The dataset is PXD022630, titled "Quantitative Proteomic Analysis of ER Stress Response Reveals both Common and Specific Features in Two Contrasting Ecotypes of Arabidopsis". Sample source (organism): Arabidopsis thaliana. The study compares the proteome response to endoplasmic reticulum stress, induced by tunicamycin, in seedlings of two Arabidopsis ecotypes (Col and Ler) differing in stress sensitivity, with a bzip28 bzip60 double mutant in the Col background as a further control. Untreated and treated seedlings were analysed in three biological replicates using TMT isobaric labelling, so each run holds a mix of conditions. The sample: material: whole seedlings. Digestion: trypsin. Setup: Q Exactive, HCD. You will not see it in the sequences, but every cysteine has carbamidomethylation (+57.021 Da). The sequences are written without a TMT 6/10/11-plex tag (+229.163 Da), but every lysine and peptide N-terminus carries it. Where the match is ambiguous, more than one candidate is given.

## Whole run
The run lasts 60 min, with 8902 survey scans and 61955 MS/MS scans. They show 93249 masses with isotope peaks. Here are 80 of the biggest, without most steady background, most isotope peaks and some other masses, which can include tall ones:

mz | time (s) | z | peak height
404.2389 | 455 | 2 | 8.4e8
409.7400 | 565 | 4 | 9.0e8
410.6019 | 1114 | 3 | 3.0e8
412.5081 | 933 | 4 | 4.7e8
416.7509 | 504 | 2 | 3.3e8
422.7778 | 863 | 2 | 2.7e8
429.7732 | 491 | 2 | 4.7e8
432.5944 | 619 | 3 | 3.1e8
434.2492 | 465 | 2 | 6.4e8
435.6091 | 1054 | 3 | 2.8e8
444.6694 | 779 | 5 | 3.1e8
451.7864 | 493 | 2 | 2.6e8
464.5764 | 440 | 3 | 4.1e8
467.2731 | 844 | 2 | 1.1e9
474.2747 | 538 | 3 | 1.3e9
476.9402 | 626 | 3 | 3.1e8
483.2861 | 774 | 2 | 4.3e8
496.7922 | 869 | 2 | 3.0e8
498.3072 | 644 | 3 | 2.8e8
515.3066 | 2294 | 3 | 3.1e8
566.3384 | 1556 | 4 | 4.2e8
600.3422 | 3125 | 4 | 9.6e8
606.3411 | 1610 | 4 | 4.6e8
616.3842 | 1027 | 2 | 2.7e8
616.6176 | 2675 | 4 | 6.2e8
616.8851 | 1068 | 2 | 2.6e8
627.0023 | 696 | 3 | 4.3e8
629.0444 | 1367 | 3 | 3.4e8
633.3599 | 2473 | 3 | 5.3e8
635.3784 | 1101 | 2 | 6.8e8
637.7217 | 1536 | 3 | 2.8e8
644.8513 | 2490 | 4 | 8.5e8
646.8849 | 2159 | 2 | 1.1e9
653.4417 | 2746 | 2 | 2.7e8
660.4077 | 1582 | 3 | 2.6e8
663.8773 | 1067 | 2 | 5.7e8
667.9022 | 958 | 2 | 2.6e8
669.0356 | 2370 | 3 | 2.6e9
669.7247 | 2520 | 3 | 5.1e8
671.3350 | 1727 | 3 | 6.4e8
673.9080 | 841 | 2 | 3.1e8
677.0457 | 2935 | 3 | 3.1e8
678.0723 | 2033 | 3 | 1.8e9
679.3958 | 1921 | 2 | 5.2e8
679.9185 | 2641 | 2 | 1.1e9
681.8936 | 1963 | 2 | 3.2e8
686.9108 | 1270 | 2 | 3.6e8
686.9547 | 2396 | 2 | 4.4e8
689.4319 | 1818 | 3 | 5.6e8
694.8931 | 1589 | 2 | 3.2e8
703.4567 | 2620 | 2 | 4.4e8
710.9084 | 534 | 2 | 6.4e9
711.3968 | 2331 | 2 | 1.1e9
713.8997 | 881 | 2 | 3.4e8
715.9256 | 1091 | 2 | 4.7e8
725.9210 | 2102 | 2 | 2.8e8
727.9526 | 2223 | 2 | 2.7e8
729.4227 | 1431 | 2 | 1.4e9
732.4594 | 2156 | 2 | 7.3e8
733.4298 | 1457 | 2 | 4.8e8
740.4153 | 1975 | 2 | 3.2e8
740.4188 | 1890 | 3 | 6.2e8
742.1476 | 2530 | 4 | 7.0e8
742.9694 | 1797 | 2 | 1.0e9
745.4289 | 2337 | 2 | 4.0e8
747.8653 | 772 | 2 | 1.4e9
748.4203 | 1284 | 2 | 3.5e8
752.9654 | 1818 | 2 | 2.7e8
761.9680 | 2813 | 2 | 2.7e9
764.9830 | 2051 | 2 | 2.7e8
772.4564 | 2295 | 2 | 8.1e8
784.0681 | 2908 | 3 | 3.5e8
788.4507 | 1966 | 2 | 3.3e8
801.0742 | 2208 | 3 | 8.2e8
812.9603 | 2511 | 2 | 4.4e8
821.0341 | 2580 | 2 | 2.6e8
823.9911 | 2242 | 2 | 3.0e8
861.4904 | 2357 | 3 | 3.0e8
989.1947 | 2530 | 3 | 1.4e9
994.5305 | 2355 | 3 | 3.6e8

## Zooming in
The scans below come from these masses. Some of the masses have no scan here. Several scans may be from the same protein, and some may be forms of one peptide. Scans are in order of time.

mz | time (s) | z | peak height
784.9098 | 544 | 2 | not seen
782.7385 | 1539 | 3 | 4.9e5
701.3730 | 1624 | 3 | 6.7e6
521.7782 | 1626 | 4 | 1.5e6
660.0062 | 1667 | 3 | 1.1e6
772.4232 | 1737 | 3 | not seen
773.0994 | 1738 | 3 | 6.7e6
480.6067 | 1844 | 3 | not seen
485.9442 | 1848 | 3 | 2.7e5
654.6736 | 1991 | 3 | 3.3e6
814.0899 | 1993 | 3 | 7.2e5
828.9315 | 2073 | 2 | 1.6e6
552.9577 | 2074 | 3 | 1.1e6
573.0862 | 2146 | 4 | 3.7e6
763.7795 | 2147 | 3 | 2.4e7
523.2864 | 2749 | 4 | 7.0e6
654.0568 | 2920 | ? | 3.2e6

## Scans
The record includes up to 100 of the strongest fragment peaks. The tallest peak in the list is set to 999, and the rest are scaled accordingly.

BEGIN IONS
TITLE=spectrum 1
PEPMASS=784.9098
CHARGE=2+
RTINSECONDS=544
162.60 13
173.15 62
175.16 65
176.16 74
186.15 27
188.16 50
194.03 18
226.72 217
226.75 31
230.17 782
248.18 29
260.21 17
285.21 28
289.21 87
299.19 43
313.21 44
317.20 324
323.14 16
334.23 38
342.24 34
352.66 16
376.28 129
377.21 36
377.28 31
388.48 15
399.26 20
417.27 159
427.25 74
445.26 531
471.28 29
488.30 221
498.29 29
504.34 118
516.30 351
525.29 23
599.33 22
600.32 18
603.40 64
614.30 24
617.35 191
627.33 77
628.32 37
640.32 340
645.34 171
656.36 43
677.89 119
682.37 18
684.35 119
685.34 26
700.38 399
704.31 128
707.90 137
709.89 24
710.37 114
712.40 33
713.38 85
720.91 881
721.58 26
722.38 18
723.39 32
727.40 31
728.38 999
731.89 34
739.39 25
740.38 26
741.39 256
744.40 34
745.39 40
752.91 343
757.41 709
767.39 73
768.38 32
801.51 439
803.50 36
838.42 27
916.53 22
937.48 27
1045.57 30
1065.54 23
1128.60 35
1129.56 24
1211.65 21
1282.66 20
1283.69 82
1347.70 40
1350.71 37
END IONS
Proposed peptide: M[+15.9949]M[+15.9949]EDPTVQK 85%
Source protein: Protein TIC 40, chloroplastic (TIC40, Q9FMD5)
What each peak is: whole tag 230.17; y5 801.51; p-CH4SO^2+ 752.91; y1 376.28; b4-CH4SO 704.31; y2 504.34; y3 603.40; b1 377.21; y8-CH4SO 1128.60; y1 13C 377.28; y7 1045.57; b8-CH4SO 1129.56; y6 916.53

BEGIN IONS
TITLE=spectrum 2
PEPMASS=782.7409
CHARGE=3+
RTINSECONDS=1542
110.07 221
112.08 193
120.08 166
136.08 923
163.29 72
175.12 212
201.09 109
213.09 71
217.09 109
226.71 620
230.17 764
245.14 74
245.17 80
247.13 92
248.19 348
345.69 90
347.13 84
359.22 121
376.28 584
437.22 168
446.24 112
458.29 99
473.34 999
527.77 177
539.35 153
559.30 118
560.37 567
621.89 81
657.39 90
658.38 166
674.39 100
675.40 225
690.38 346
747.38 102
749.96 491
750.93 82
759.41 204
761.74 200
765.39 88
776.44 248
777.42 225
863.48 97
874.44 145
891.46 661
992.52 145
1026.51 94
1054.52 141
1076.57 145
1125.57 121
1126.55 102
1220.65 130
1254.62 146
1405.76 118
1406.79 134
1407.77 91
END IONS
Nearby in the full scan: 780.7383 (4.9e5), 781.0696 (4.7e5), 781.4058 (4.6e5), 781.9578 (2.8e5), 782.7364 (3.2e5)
Proposed peptide: ESPFSNYAEVSETN[+0.9840]SPK as its M+1 isotope 90%
Source protein: Protein TIC 40, chloroplastic (TIC40, Q9FMD5)
What each peak is: y2 473.34; Imm-Y 136.08; whole tag 230.17; b6 891.46; y1 376.28; y3 560.37; b4 690.38; y5 776.44; y4 675.40; b5 777.42; b5-H2O 759.41; y4-NH3 658.38; Imm-F 120.08; b9 1254.62; y7 992.52; b6-NH3 874.44; b7 1054.52; y9 1220.65; b8 1125.57; b1 359.22; b2 446.24; int(AE) 201.09; int(SE) 217.09; b8 13C 1126.55; y4-H2O 657.39

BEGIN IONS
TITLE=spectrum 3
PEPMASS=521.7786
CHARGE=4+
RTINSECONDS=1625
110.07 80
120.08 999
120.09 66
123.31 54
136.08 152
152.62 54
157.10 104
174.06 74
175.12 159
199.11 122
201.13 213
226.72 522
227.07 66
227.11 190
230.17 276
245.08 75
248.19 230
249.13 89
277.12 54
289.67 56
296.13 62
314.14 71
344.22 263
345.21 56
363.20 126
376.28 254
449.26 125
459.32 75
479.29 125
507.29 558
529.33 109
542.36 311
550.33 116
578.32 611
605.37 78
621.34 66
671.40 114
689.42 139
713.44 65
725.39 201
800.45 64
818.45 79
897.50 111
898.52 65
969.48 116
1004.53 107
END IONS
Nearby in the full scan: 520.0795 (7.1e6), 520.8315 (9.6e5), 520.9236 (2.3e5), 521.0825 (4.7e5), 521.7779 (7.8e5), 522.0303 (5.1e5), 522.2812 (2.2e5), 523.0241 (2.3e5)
Proposed peptide: NYAFEDISPEETT[-18.0106]K 75%; NYAFEDISPEET[-18.0106]TK 10%
Source protein: Protein TIC 40, chloroplastic (TIC40, Q9FMD5)
What each peak is (first sequence): Imm-F 120.08; b3 578.32; b2 507.29; y3-H2O 542.36; whole tag 230.17; b1 344.22; y1 376.28; int(IS) 201.13; b4 725.39; int(PE) 227.11; Imm-Y 136.08; y4 689.42; y6-H2O^2+ 449.26; a2 479.29; int(PE-CO) 199.11; a3 550.33; b6 969.48; y4-H2O 671.40; y6-H2O 897.50; int(FE-CO) 249.13; y5 818.45; int(ED) 245.08; y2 459.32; int(SPE) 314.14; int(ED-H2O) 227.07; y6-H2O 13C 898.52; y5-H2O 800.45; int(SPE-H2O) 296.13; y4^2+ 345.21; int(FE) 277.12

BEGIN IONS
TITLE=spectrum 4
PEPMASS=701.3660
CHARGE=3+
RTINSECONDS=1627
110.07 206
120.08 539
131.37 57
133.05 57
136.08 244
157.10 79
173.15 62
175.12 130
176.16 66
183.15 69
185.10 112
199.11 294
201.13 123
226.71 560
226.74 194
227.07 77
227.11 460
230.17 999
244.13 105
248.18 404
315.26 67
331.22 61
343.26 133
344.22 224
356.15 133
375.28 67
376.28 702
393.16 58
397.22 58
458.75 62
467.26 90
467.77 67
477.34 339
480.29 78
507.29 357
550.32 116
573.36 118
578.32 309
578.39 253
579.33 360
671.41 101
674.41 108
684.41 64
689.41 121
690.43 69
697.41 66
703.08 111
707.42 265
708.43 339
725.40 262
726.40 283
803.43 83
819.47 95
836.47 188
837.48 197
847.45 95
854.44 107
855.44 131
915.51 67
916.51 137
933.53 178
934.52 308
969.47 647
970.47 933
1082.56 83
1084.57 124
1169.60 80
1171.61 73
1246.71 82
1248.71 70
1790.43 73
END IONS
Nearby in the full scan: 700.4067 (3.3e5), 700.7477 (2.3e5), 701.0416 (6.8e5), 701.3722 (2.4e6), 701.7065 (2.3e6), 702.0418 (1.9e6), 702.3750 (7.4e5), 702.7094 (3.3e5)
Proposed peptide: NYAFEDISPEETTK 99%
Source protein: Protein TIC 40, chloroplastic (TIC40, Q9FMD5)
What each peak is: whole tag 230.17; y1 376.28; b6 969.47; Imm-F 120.08; b2 507.29; y2 477.34; b3 578.32; y4 707.42; b4 725.40; y3 578.39; Imm-Y 136.08; b1 344.22; y5 13C 837.48; y5 836.47; y6 933.53; y6-NH3 916.51; int(PEE) 356.15; y4-H2O 689.41; a3 550.32; b5 854.44; y5-NH3 819.47; y6^2+ 467.26; b7 1082.56; b8 1169.60; y9 1248.71; y4-H2O 13C 690.43; y6-H2O 915.51; y6^2+ 13C 467.77; a4 697.41; y6-NH3^2+ 458.75

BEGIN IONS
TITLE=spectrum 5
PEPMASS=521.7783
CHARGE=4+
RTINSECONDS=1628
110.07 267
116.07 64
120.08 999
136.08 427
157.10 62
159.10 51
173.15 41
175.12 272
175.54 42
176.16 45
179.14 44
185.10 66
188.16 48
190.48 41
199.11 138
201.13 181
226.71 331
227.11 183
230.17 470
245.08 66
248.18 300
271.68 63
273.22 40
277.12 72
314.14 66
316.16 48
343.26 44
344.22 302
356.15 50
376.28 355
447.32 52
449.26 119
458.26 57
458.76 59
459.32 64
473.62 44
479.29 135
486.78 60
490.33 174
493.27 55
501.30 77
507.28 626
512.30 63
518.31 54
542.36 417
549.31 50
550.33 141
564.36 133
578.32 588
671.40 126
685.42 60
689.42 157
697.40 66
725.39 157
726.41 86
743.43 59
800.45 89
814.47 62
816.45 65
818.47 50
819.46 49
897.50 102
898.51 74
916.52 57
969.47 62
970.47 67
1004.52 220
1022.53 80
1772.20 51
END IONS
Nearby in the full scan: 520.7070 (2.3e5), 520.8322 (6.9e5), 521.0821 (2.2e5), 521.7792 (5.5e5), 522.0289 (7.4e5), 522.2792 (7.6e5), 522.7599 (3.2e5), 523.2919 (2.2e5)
Compared with scan 4, this peptide measures about 17.99 Da lighter. Recurring here: that scan's b1, b2, b3, b4, b6 and y1. Shifted by that mass, divided by the ion's charge: that scan's y4 to 689.42, y5 to 818.47, y6^2+ to 458.26.
Proposed peptide: NYAFEDISPEETT[-18.0106]K 70%; NYAFEDISPEET[-18.0106]TK 10%
Source protein: Protein TIC 40, chloroplastic (TIC40, Q9FMD5)
What each peak is (first sequence): Imm-F 120.08; b2 507.28; b3 578.32; whole tag 230.17; Imm-Y 136.08; y3-H2O 542.36; y1 376.28; b1 344.22; int(PE) 227.11; int(IS) 201.13; b4 725.39; y4 689.42; a3 550.33; int(PE-CO) 199.11; a2 479.29; y4-H2O 671.40; y6-H2O^2+ 449.26; y6-H2O 897.50; y5-H2O 800.45; y6-H2O 13C 898.51; int(FE) 277.12; b6 13C 970.47; int(SPE) 314.14; int(SP) 185.10; int(ED) 245.08; a4 697.40; y2 459.32; y3-H2O^2+ 271.68; b6 969.47; int(SP-CO) 157.10; y6^2+ 13C 458.76; y6^2+ 458.26; int(PEE) 356.15; y8-H2O^2+ 549.31; y5 818.47; y5 13C 819.46; int(DIS) 316.16

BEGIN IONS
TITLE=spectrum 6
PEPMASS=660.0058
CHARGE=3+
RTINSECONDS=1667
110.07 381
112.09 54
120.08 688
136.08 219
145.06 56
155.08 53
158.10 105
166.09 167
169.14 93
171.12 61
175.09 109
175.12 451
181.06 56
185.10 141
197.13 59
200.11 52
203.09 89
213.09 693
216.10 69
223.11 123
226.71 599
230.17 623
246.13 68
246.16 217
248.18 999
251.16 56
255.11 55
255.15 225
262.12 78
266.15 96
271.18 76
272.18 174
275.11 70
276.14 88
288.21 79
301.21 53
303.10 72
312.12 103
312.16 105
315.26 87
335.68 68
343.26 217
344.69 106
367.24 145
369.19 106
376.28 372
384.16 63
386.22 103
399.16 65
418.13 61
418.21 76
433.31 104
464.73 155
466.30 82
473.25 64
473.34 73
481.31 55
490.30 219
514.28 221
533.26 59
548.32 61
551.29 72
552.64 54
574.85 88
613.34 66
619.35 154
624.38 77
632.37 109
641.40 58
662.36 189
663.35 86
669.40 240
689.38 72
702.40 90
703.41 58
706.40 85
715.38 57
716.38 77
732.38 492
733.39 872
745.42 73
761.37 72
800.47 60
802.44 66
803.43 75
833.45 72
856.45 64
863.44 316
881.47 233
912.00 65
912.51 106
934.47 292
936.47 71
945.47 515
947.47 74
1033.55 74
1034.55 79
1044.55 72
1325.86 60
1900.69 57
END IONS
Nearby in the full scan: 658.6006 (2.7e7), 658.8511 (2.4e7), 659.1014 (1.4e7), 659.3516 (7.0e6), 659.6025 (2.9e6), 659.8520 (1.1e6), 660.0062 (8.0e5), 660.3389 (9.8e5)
Proposed peptide: IM[+15.9949]ENPDVAMAFQNPR 99%
Source protein: Protein TIC 40, chloroplastic (TIC40, Q9FMD5)
What each peak is: b4 733.39; Imm-F 120.08; whole tag 230.17; b6 945.47; y6 732.38; y1 175.12; y7 863.44; y8 934.47; b4-CH4SO 669.40; b6-CH4SO 881.47; y2-NH3 255.15; y4 514.28; b2 490.30; b1 343.26; y2 272.18; b3 619.35; y3-NH3 369.19; y1-NH3 158.10; int(PDV) 312.16; y3 386.22; a1 315.26; y9 13C 1034.55; y9 1033.55; b7 1044.55; b4-H2O 715.38; Imm-R-NH3 112.09

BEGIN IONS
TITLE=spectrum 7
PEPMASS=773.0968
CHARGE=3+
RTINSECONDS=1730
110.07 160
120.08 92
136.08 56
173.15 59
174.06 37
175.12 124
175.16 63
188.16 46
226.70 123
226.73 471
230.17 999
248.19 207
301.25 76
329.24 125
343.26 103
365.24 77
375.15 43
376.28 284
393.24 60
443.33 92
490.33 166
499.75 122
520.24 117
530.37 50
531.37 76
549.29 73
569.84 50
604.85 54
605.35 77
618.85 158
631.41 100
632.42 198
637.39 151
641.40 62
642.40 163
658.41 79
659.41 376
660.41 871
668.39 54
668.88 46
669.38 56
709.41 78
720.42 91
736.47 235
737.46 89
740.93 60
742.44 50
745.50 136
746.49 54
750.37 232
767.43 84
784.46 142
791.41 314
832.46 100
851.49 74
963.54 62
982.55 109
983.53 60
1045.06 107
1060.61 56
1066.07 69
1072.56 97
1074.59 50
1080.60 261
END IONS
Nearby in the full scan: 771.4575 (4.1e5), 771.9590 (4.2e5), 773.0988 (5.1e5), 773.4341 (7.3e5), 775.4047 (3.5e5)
Proposed peptide: YQNDKEVMDVFNK 99%
Source protein: Protein TIC 40, chloroplastic (TIC40, Q9FMD5)
What each peak is: whole tag 230.17; b9^2+ 791.41; y1 376.28; y4 736.47; b4 750.37; y2 490.33; b6^2+ 618.85; y3 637.39; y9^2+ 784.46; y6 982.55; Imm-F 120.08; y4 13C 737.46; p-NH3^3+ 767.43; a1 365.24; y5 851.49; b1 393.24; Imm-Y 136.08; b7^2+ 668.39

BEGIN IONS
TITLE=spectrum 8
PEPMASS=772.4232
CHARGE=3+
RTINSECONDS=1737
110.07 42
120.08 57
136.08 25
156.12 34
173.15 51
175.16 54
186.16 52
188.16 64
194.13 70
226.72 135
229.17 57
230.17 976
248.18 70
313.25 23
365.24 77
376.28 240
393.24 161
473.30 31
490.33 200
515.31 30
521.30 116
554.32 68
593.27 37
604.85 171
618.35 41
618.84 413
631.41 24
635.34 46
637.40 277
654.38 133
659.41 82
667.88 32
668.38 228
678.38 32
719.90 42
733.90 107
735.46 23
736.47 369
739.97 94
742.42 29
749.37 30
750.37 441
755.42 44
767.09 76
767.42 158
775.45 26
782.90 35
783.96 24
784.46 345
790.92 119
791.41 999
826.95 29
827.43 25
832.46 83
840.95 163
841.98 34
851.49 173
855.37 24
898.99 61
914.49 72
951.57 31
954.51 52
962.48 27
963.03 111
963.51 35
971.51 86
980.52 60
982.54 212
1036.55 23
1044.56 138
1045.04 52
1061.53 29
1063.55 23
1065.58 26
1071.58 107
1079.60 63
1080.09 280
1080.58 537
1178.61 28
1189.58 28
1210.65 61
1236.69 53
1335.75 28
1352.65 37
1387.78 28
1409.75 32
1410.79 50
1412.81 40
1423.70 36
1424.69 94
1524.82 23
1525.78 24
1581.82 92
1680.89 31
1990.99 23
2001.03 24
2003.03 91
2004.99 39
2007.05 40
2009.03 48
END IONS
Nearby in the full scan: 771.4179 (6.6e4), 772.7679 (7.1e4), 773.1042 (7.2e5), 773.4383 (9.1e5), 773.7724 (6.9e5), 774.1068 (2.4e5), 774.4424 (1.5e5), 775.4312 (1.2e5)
Relative to scan 7, the neutral mass is about 2.02 Da lighter. Shared peaks include that scan's b1, b4, b6^2+, b7^2+, y1, y2, y3 and y4. Moved by the same mass: that scan's y6 to 980.52.
Proposed peptide: YQNDKEVM[+15.9949]D[-18.0106]VFNK 90%
Source protein: Protein TIC 40, chloroplastic (TIC40, Q9FMD5)
What each peak is: whole tag 230.17; b4 750.37; b6^2+ 618.84; y4 736.47; y3 637.40; y1 376.28; b7^2+ 668.38; y2 490.33; b1 393.24; b2 521.30; y10-NH3^2+ 832.46; a1 365.24; b5^2+ 554.32; y6 980.52; Imm-F 120.08; b6 1236.69; b3 635.34; y2-NH3 473.30; b7 1335.75; Imm-Y 136.08

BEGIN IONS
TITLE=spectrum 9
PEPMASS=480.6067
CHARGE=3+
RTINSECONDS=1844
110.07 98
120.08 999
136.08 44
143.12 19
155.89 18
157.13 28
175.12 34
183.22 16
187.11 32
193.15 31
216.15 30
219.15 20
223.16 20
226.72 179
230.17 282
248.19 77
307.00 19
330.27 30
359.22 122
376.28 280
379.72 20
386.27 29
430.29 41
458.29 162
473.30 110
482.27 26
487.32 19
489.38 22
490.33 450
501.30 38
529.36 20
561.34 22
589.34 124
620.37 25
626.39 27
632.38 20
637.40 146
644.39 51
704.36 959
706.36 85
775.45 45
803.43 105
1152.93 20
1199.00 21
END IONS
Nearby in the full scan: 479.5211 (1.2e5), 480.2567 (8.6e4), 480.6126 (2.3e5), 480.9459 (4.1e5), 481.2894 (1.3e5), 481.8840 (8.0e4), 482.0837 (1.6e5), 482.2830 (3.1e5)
Relative to scan 7, the neutral mass is about 877.47 Da lighter. The peaks in common include that scan's y1, y2 and y3.
Proposed peptide: EVMDVFNK 99%
Source protein: Protein TIC 40, chloroplastic (TIC40, Q9FMD5)
What each peak is: Imm-F 120.08; b4 704.36; y2 490.33; whole tag 230.17; y1 376.28; b2 458.29; y3 637.40; b3 589.34; b1 359.22; y2-NH3 473.30; b5 803.43; a5 775.45; a2 430.29; y3-NH3 620.37; a3 561.34

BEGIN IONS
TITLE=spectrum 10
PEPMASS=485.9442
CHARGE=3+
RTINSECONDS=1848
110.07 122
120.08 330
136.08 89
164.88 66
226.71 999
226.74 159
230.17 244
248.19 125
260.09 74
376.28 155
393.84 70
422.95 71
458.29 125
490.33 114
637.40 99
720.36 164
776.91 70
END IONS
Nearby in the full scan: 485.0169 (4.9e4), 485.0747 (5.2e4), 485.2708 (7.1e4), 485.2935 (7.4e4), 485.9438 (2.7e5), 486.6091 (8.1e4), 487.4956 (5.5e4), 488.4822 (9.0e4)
Relative to scan 9, this peptide measures about 16.01 Da heavier. The peaks in common include that scan's b2, y1, y2 and y3. Shifted by that mass: scan 9's b4 to 720.36.
Proposed peptide: EVM[+15.9949]DVFNK 99%
Source protein: Protein TIC 40, chloroplastic (TIC40, Q9FMD5)
What each peak is: Imm-F 120.08; whole tag 230.17; b4 720.36; y1 376.28; b2 458.29; y2 490.33; y3 637.40

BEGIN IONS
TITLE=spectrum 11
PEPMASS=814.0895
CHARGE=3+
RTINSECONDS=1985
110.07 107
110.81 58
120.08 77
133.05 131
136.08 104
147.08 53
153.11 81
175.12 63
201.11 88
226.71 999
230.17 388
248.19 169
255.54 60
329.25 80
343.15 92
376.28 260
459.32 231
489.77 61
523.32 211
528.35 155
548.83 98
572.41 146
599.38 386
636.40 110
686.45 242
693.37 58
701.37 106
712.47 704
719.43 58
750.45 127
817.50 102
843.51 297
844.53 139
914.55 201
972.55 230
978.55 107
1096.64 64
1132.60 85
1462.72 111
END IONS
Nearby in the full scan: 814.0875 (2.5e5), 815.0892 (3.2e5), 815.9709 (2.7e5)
Proposed peptide: VQAALMECSENPMNIM[+15.9949]K 99%
Source protein: Protein TIC 40, chloroplastic (TIC40, Q9FMD5)
What each peak is: b5 712.47; whole tag 230.17; b4 599.38; b6 843.51; y1 376.28; y4-CH4SO 686.45; y2-CH4SO 459.32; b7 972.55; y2 523.32; y6-CH4SO 914.55; b3 528.35; y3-CH4SO 572.41; b6 13C 844.53; Imm-C(cam) 133.05; y4 750.45; b11 1462.72; y3 636.40; y6 978.55; y5-CH4SO 817.50; int(NPM) 343.15; b8 1132.60; b1 329.25; y6^2+ 489.77

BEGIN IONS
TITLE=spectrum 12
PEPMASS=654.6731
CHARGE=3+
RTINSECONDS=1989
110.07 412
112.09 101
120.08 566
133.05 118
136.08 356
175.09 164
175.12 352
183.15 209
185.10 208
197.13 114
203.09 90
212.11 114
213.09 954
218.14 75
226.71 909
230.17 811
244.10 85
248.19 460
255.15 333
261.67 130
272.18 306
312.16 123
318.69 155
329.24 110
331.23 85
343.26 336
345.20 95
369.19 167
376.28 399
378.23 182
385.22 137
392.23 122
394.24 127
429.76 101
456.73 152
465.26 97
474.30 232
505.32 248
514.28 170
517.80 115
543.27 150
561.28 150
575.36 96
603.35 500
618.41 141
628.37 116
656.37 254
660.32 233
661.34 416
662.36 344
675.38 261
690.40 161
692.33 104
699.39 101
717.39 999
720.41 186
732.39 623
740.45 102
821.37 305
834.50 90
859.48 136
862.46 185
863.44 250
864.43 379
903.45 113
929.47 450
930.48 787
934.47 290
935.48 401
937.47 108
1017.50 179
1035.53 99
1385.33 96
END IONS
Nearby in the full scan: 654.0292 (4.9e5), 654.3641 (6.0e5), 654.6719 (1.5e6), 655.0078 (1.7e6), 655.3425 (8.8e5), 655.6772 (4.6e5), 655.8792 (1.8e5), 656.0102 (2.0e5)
Relative to scan 6, this peptide measures about 16.00 Da lighter. The peaks in common include that scan's b1, y1, y2, y4, y6, y7 and y8. Moved by the same mass: scan 6's b2 to 474.30, b3 to 603.35, b4 to 717.39, b6 to 929.47.
Proposed peptide: IMENPDVAMAFQNPR 99%
Source protein: Protein TIC 40, chloroplastic (TIC40, Q9FMD5)
What each peak is: b4 717.39; whole tag 230.17; y6 732.39; Imm-F 120.08; b3 603.35; b6 929.47; y5 661.34; y1 175.12; y5 13C 662.36; b1 343.26; y2-NH3 255.15; y2 272.18; y8 934.47; y7 863.44; b2 474.30; y3-NH3^2+ 185.10; y4 514.28; y3-NH3 369.19; int(PDV) 312.16; Imm-R-NH3 112.09; a3 575.36

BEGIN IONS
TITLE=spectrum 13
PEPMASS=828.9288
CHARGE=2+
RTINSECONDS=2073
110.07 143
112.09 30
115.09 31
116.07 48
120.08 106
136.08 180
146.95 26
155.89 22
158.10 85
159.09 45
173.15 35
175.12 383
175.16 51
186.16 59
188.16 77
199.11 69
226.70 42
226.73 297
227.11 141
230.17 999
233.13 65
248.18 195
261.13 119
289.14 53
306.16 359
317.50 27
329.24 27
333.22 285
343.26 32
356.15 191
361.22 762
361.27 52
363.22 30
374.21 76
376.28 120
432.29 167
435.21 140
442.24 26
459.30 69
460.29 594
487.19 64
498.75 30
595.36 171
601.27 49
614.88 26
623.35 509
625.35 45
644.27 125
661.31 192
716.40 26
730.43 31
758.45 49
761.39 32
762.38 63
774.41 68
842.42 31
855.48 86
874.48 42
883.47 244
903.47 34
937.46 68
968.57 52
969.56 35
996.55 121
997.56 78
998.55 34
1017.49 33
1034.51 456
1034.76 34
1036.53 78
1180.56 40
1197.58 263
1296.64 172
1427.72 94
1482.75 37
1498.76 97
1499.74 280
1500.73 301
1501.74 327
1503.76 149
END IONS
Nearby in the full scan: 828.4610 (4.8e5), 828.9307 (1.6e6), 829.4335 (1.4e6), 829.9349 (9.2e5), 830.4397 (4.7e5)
Proposed peptide: MVYPYLPEEMR 99%
Source protein: Protein TIC 40, chloroplastic (TIC40, Q9FMD5)
What each peak is: whole tag 230.17; b1 361.22; b2 460.29; b3 623.35; y8 1034.51; y1 175.12; y2 306.16; a1 333.22; y9 1197.58; b5 883.47; y5 661.31; int(PEE) 356.15; Imm-Y 136.08; y10 1296.64; a3 595.36; a2 432.29; int(PE) 227.11; y3 435.21; y5-NH3 644.27; int(YP) 261.13; a5 855.48; y1-NH3 158.10; int(PYL) 374.21; int(PE-CO) 199.11; y7 937.46; int(YP-CO) 233.13; int(PEEM) 487.19; y2-NH3 289.14; y9-NH3 1180.56; b10 1482.75; y8-NH3 1017.49; Imm-R-NH3 112.09

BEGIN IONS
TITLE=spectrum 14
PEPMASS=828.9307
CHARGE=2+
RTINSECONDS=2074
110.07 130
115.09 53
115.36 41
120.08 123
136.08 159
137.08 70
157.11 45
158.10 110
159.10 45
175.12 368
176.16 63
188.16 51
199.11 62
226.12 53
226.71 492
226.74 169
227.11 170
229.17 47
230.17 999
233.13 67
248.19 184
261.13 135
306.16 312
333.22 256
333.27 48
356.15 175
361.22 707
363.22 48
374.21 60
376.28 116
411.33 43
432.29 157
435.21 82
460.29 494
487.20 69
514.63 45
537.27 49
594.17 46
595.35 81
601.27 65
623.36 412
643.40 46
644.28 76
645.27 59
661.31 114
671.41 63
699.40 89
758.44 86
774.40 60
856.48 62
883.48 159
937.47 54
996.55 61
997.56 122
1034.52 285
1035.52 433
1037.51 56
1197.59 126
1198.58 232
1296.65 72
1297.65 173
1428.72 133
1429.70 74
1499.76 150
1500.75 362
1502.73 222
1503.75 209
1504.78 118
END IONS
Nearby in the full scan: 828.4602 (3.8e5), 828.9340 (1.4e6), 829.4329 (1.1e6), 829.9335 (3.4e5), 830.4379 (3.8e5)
The same precursor as scan 13 and at about the same time. The peaks in common include scan 13's y1, y2, y3, y5, y7, y8, y9 and y10.
Proposed peptide: MVYPYLPEEMR 99%
Source protein: Protein TIC 40, chloroplastic (TIC40, Q9FMD5)
What each peak is: whole tag 230.17; b1 361.22; b2 460.29; b3 623.36; y1 175.12; y2 306.16; y8 1034.52; a1 333.22; int(PEE) 356.15; b5 883.48; Imm-Y 136.08; a2 432.29; y9 1197.59; y5 661.31; y1-NH3 158.10; y3 435.21; a3 595.35; y5-NH3 644.28; y10 1296.65; int(PEEM) 487.20; b6 996.55; int(PYL) 374.21; y6 774.40; y7 937.47; int(YPYL) 537.27; y1-H2O 157.11

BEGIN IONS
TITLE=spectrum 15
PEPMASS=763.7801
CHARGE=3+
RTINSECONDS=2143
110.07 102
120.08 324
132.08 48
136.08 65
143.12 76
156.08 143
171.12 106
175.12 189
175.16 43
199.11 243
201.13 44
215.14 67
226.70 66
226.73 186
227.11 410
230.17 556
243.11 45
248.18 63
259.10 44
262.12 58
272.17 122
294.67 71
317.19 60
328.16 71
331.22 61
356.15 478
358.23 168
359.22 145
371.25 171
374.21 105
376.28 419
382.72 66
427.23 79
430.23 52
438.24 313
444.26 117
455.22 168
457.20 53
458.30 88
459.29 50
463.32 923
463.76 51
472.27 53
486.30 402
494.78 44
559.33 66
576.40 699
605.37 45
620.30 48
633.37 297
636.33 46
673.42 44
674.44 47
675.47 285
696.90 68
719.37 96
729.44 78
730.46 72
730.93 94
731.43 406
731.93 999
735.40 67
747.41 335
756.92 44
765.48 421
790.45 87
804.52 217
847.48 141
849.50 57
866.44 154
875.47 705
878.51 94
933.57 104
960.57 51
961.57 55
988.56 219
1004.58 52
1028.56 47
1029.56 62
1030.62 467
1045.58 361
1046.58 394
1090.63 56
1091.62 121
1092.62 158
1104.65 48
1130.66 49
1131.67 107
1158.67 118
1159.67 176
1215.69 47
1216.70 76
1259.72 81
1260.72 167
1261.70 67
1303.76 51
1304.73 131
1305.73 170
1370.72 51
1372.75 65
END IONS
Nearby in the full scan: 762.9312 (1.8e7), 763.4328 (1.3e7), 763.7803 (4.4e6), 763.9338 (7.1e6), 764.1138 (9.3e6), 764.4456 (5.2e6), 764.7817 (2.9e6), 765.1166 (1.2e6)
Proposed peptide: QQFNQIGLTPEEVISK 99%
Source protein: Protein TIC 40, chloroplastic (TIC40, Q9FMD5)
What each peak is: y2 463.32; b5 875.47; y3 576.40; whole tag 230.17; int(PEE) 356.15; y7 1030.62; y1 376.28; b2 486.30; b7 13C 1046.58; b7 1045.58; b4 747.41; Imm-F 120.08; b3 633.37; y4 675.47; b6 988.56; y5 804.52; b1 358.23; int(PEEV) 455.22; a5 847.48; int(GLT) 272.17; b8 1158.67; y8 1131.67; y6 933.57; a2 458.30; b9 1259.72; int(TPE) 328.16; a6 13C 961.57; int(TPEE) 457.20; a6 960.57; a2 13C 459.29; a8 1130.66; b7-NH3 1028.56; a3 605.37

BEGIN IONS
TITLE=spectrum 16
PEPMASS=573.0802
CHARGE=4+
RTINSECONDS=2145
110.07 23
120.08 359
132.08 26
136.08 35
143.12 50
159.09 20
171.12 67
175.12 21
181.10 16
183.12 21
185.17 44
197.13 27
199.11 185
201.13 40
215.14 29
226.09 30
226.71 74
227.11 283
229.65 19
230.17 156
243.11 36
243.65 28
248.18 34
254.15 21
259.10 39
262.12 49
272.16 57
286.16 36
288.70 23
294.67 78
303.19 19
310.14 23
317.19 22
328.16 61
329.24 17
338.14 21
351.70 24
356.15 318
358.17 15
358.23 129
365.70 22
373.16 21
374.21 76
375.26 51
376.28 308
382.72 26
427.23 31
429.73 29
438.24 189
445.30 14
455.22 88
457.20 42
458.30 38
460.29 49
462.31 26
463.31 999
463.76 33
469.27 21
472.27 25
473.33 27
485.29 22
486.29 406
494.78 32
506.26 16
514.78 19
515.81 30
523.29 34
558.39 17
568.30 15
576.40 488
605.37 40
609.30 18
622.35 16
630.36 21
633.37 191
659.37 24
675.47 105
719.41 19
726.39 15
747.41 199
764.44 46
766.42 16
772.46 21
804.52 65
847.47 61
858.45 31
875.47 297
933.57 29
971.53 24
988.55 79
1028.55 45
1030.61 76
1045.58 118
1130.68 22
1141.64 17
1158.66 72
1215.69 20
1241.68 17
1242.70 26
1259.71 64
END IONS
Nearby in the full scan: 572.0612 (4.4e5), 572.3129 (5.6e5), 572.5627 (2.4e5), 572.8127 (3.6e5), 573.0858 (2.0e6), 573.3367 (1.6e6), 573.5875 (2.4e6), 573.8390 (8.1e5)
Same neutral mass as scan 15, in a different charge state and at about the same time. Recurring here: that scan's b9, y1, y2, y3, y4, y5, y6 and y7.
Proposed peptide: QQFNQIGLTPEEVISK 99%
Source protein: Protein TIC 40, chloroplastic (TIC40, Q9FMD5)
What each peak is: y2 463.31; y3 576.40; b2 486.29; Imm-F 120.08; int(PEE) 356.15; y1 376.28; b5 875.47; int(PE) 227.11; b4 747.41; b3 633.37; int(TP) 199.11; whole tag 230.17; b1 358.23; b7 1045.58; y4 675.47; int(PEEV) 455.22; b6 988.55; y7 1030.61; b8 1158.66; int(IG) 171.12; y5 804.52; b9 1259.71; a5 847.47; int(TPE) 328.16; int(GLT) 272.16; int(IG-CO) 143.12; int(FN) 262.12; b7-NH3 1028.55; int(TPEE) 457.20; a3 605.37; int(IS) 201.13; int(EE) 259.10; a2 458.30; int(NQ) 243.11; b5-NH3 858.45; y7^2+ 515.81; y6 933.57; int(LT) 215.14; int(LT-H2O) 197.13; b9-NH3 1242.70; b6-NH3 971.53; y3^2+ 288.70; int(TPE-H2O) 310.14; a8 1130.68; int(IS-H2O) 183.12; int(GLT-H2O) 254.15; int(PEE-H2O) 338.14; b2-NH3 469.27; a4 719.41; b8-NH3 1141.64; y3-H2O 558.39; int(TP-H2O) 181.10; int(PEEVI) 568.30; int(EEV) 358.17; y2-H2O 445.30

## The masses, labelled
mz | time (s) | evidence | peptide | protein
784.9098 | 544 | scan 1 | M[+15.9949]M[+15.9949]EDPTVQK | TIC40
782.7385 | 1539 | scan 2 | ESPFSNYAEVSETN[+0.9840]SPK as its M+1 isotope | TIC40
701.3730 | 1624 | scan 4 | NYAFEDISPEETTK | TIC40
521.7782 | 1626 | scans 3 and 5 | NYAFEDISPEETT[-18.0106]K (site uncertain) | TIC40
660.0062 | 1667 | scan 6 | IM[+15.9949]ENPDVAMAFQNPR | TIC40
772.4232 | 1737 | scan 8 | YQNDKEVM[+15.9949]D[-18.0106]VFNK | TIC40
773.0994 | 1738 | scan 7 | YQNDKEVMDVFNK | TIC40
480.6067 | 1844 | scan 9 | EVMDVFNK | TIC40
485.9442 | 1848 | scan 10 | EVM[+15.9949]DVFNK | TIC40
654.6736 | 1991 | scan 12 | IMENPDVAMAFQNPR | TIC40
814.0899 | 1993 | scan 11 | VQAALMECSENPMNIM[+15.9949]K | TIC40
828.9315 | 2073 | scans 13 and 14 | MVYPYLPEEMR | TIC40
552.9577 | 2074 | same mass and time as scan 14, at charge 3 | MVYPYLPEEMR | TIC40
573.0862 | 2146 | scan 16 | QQFNQIGLTPEEVISK | TIC40
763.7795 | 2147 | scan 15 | QQFNQIGLTPEEVISK | TIC40
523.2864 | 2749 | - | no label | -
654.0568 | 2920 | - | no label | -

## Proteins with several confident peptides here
- Scans 1, 2, 3, 4, 5, 6, 7, 8, 9, 10, 11, 12, 13, 14, 15 and 16: 9 peptides of Protein TIC 40, chloroplastic (TIC40, Q9FMD5). These scans cover residues 232-262, 307-326 and 377-437 of its 447 residues.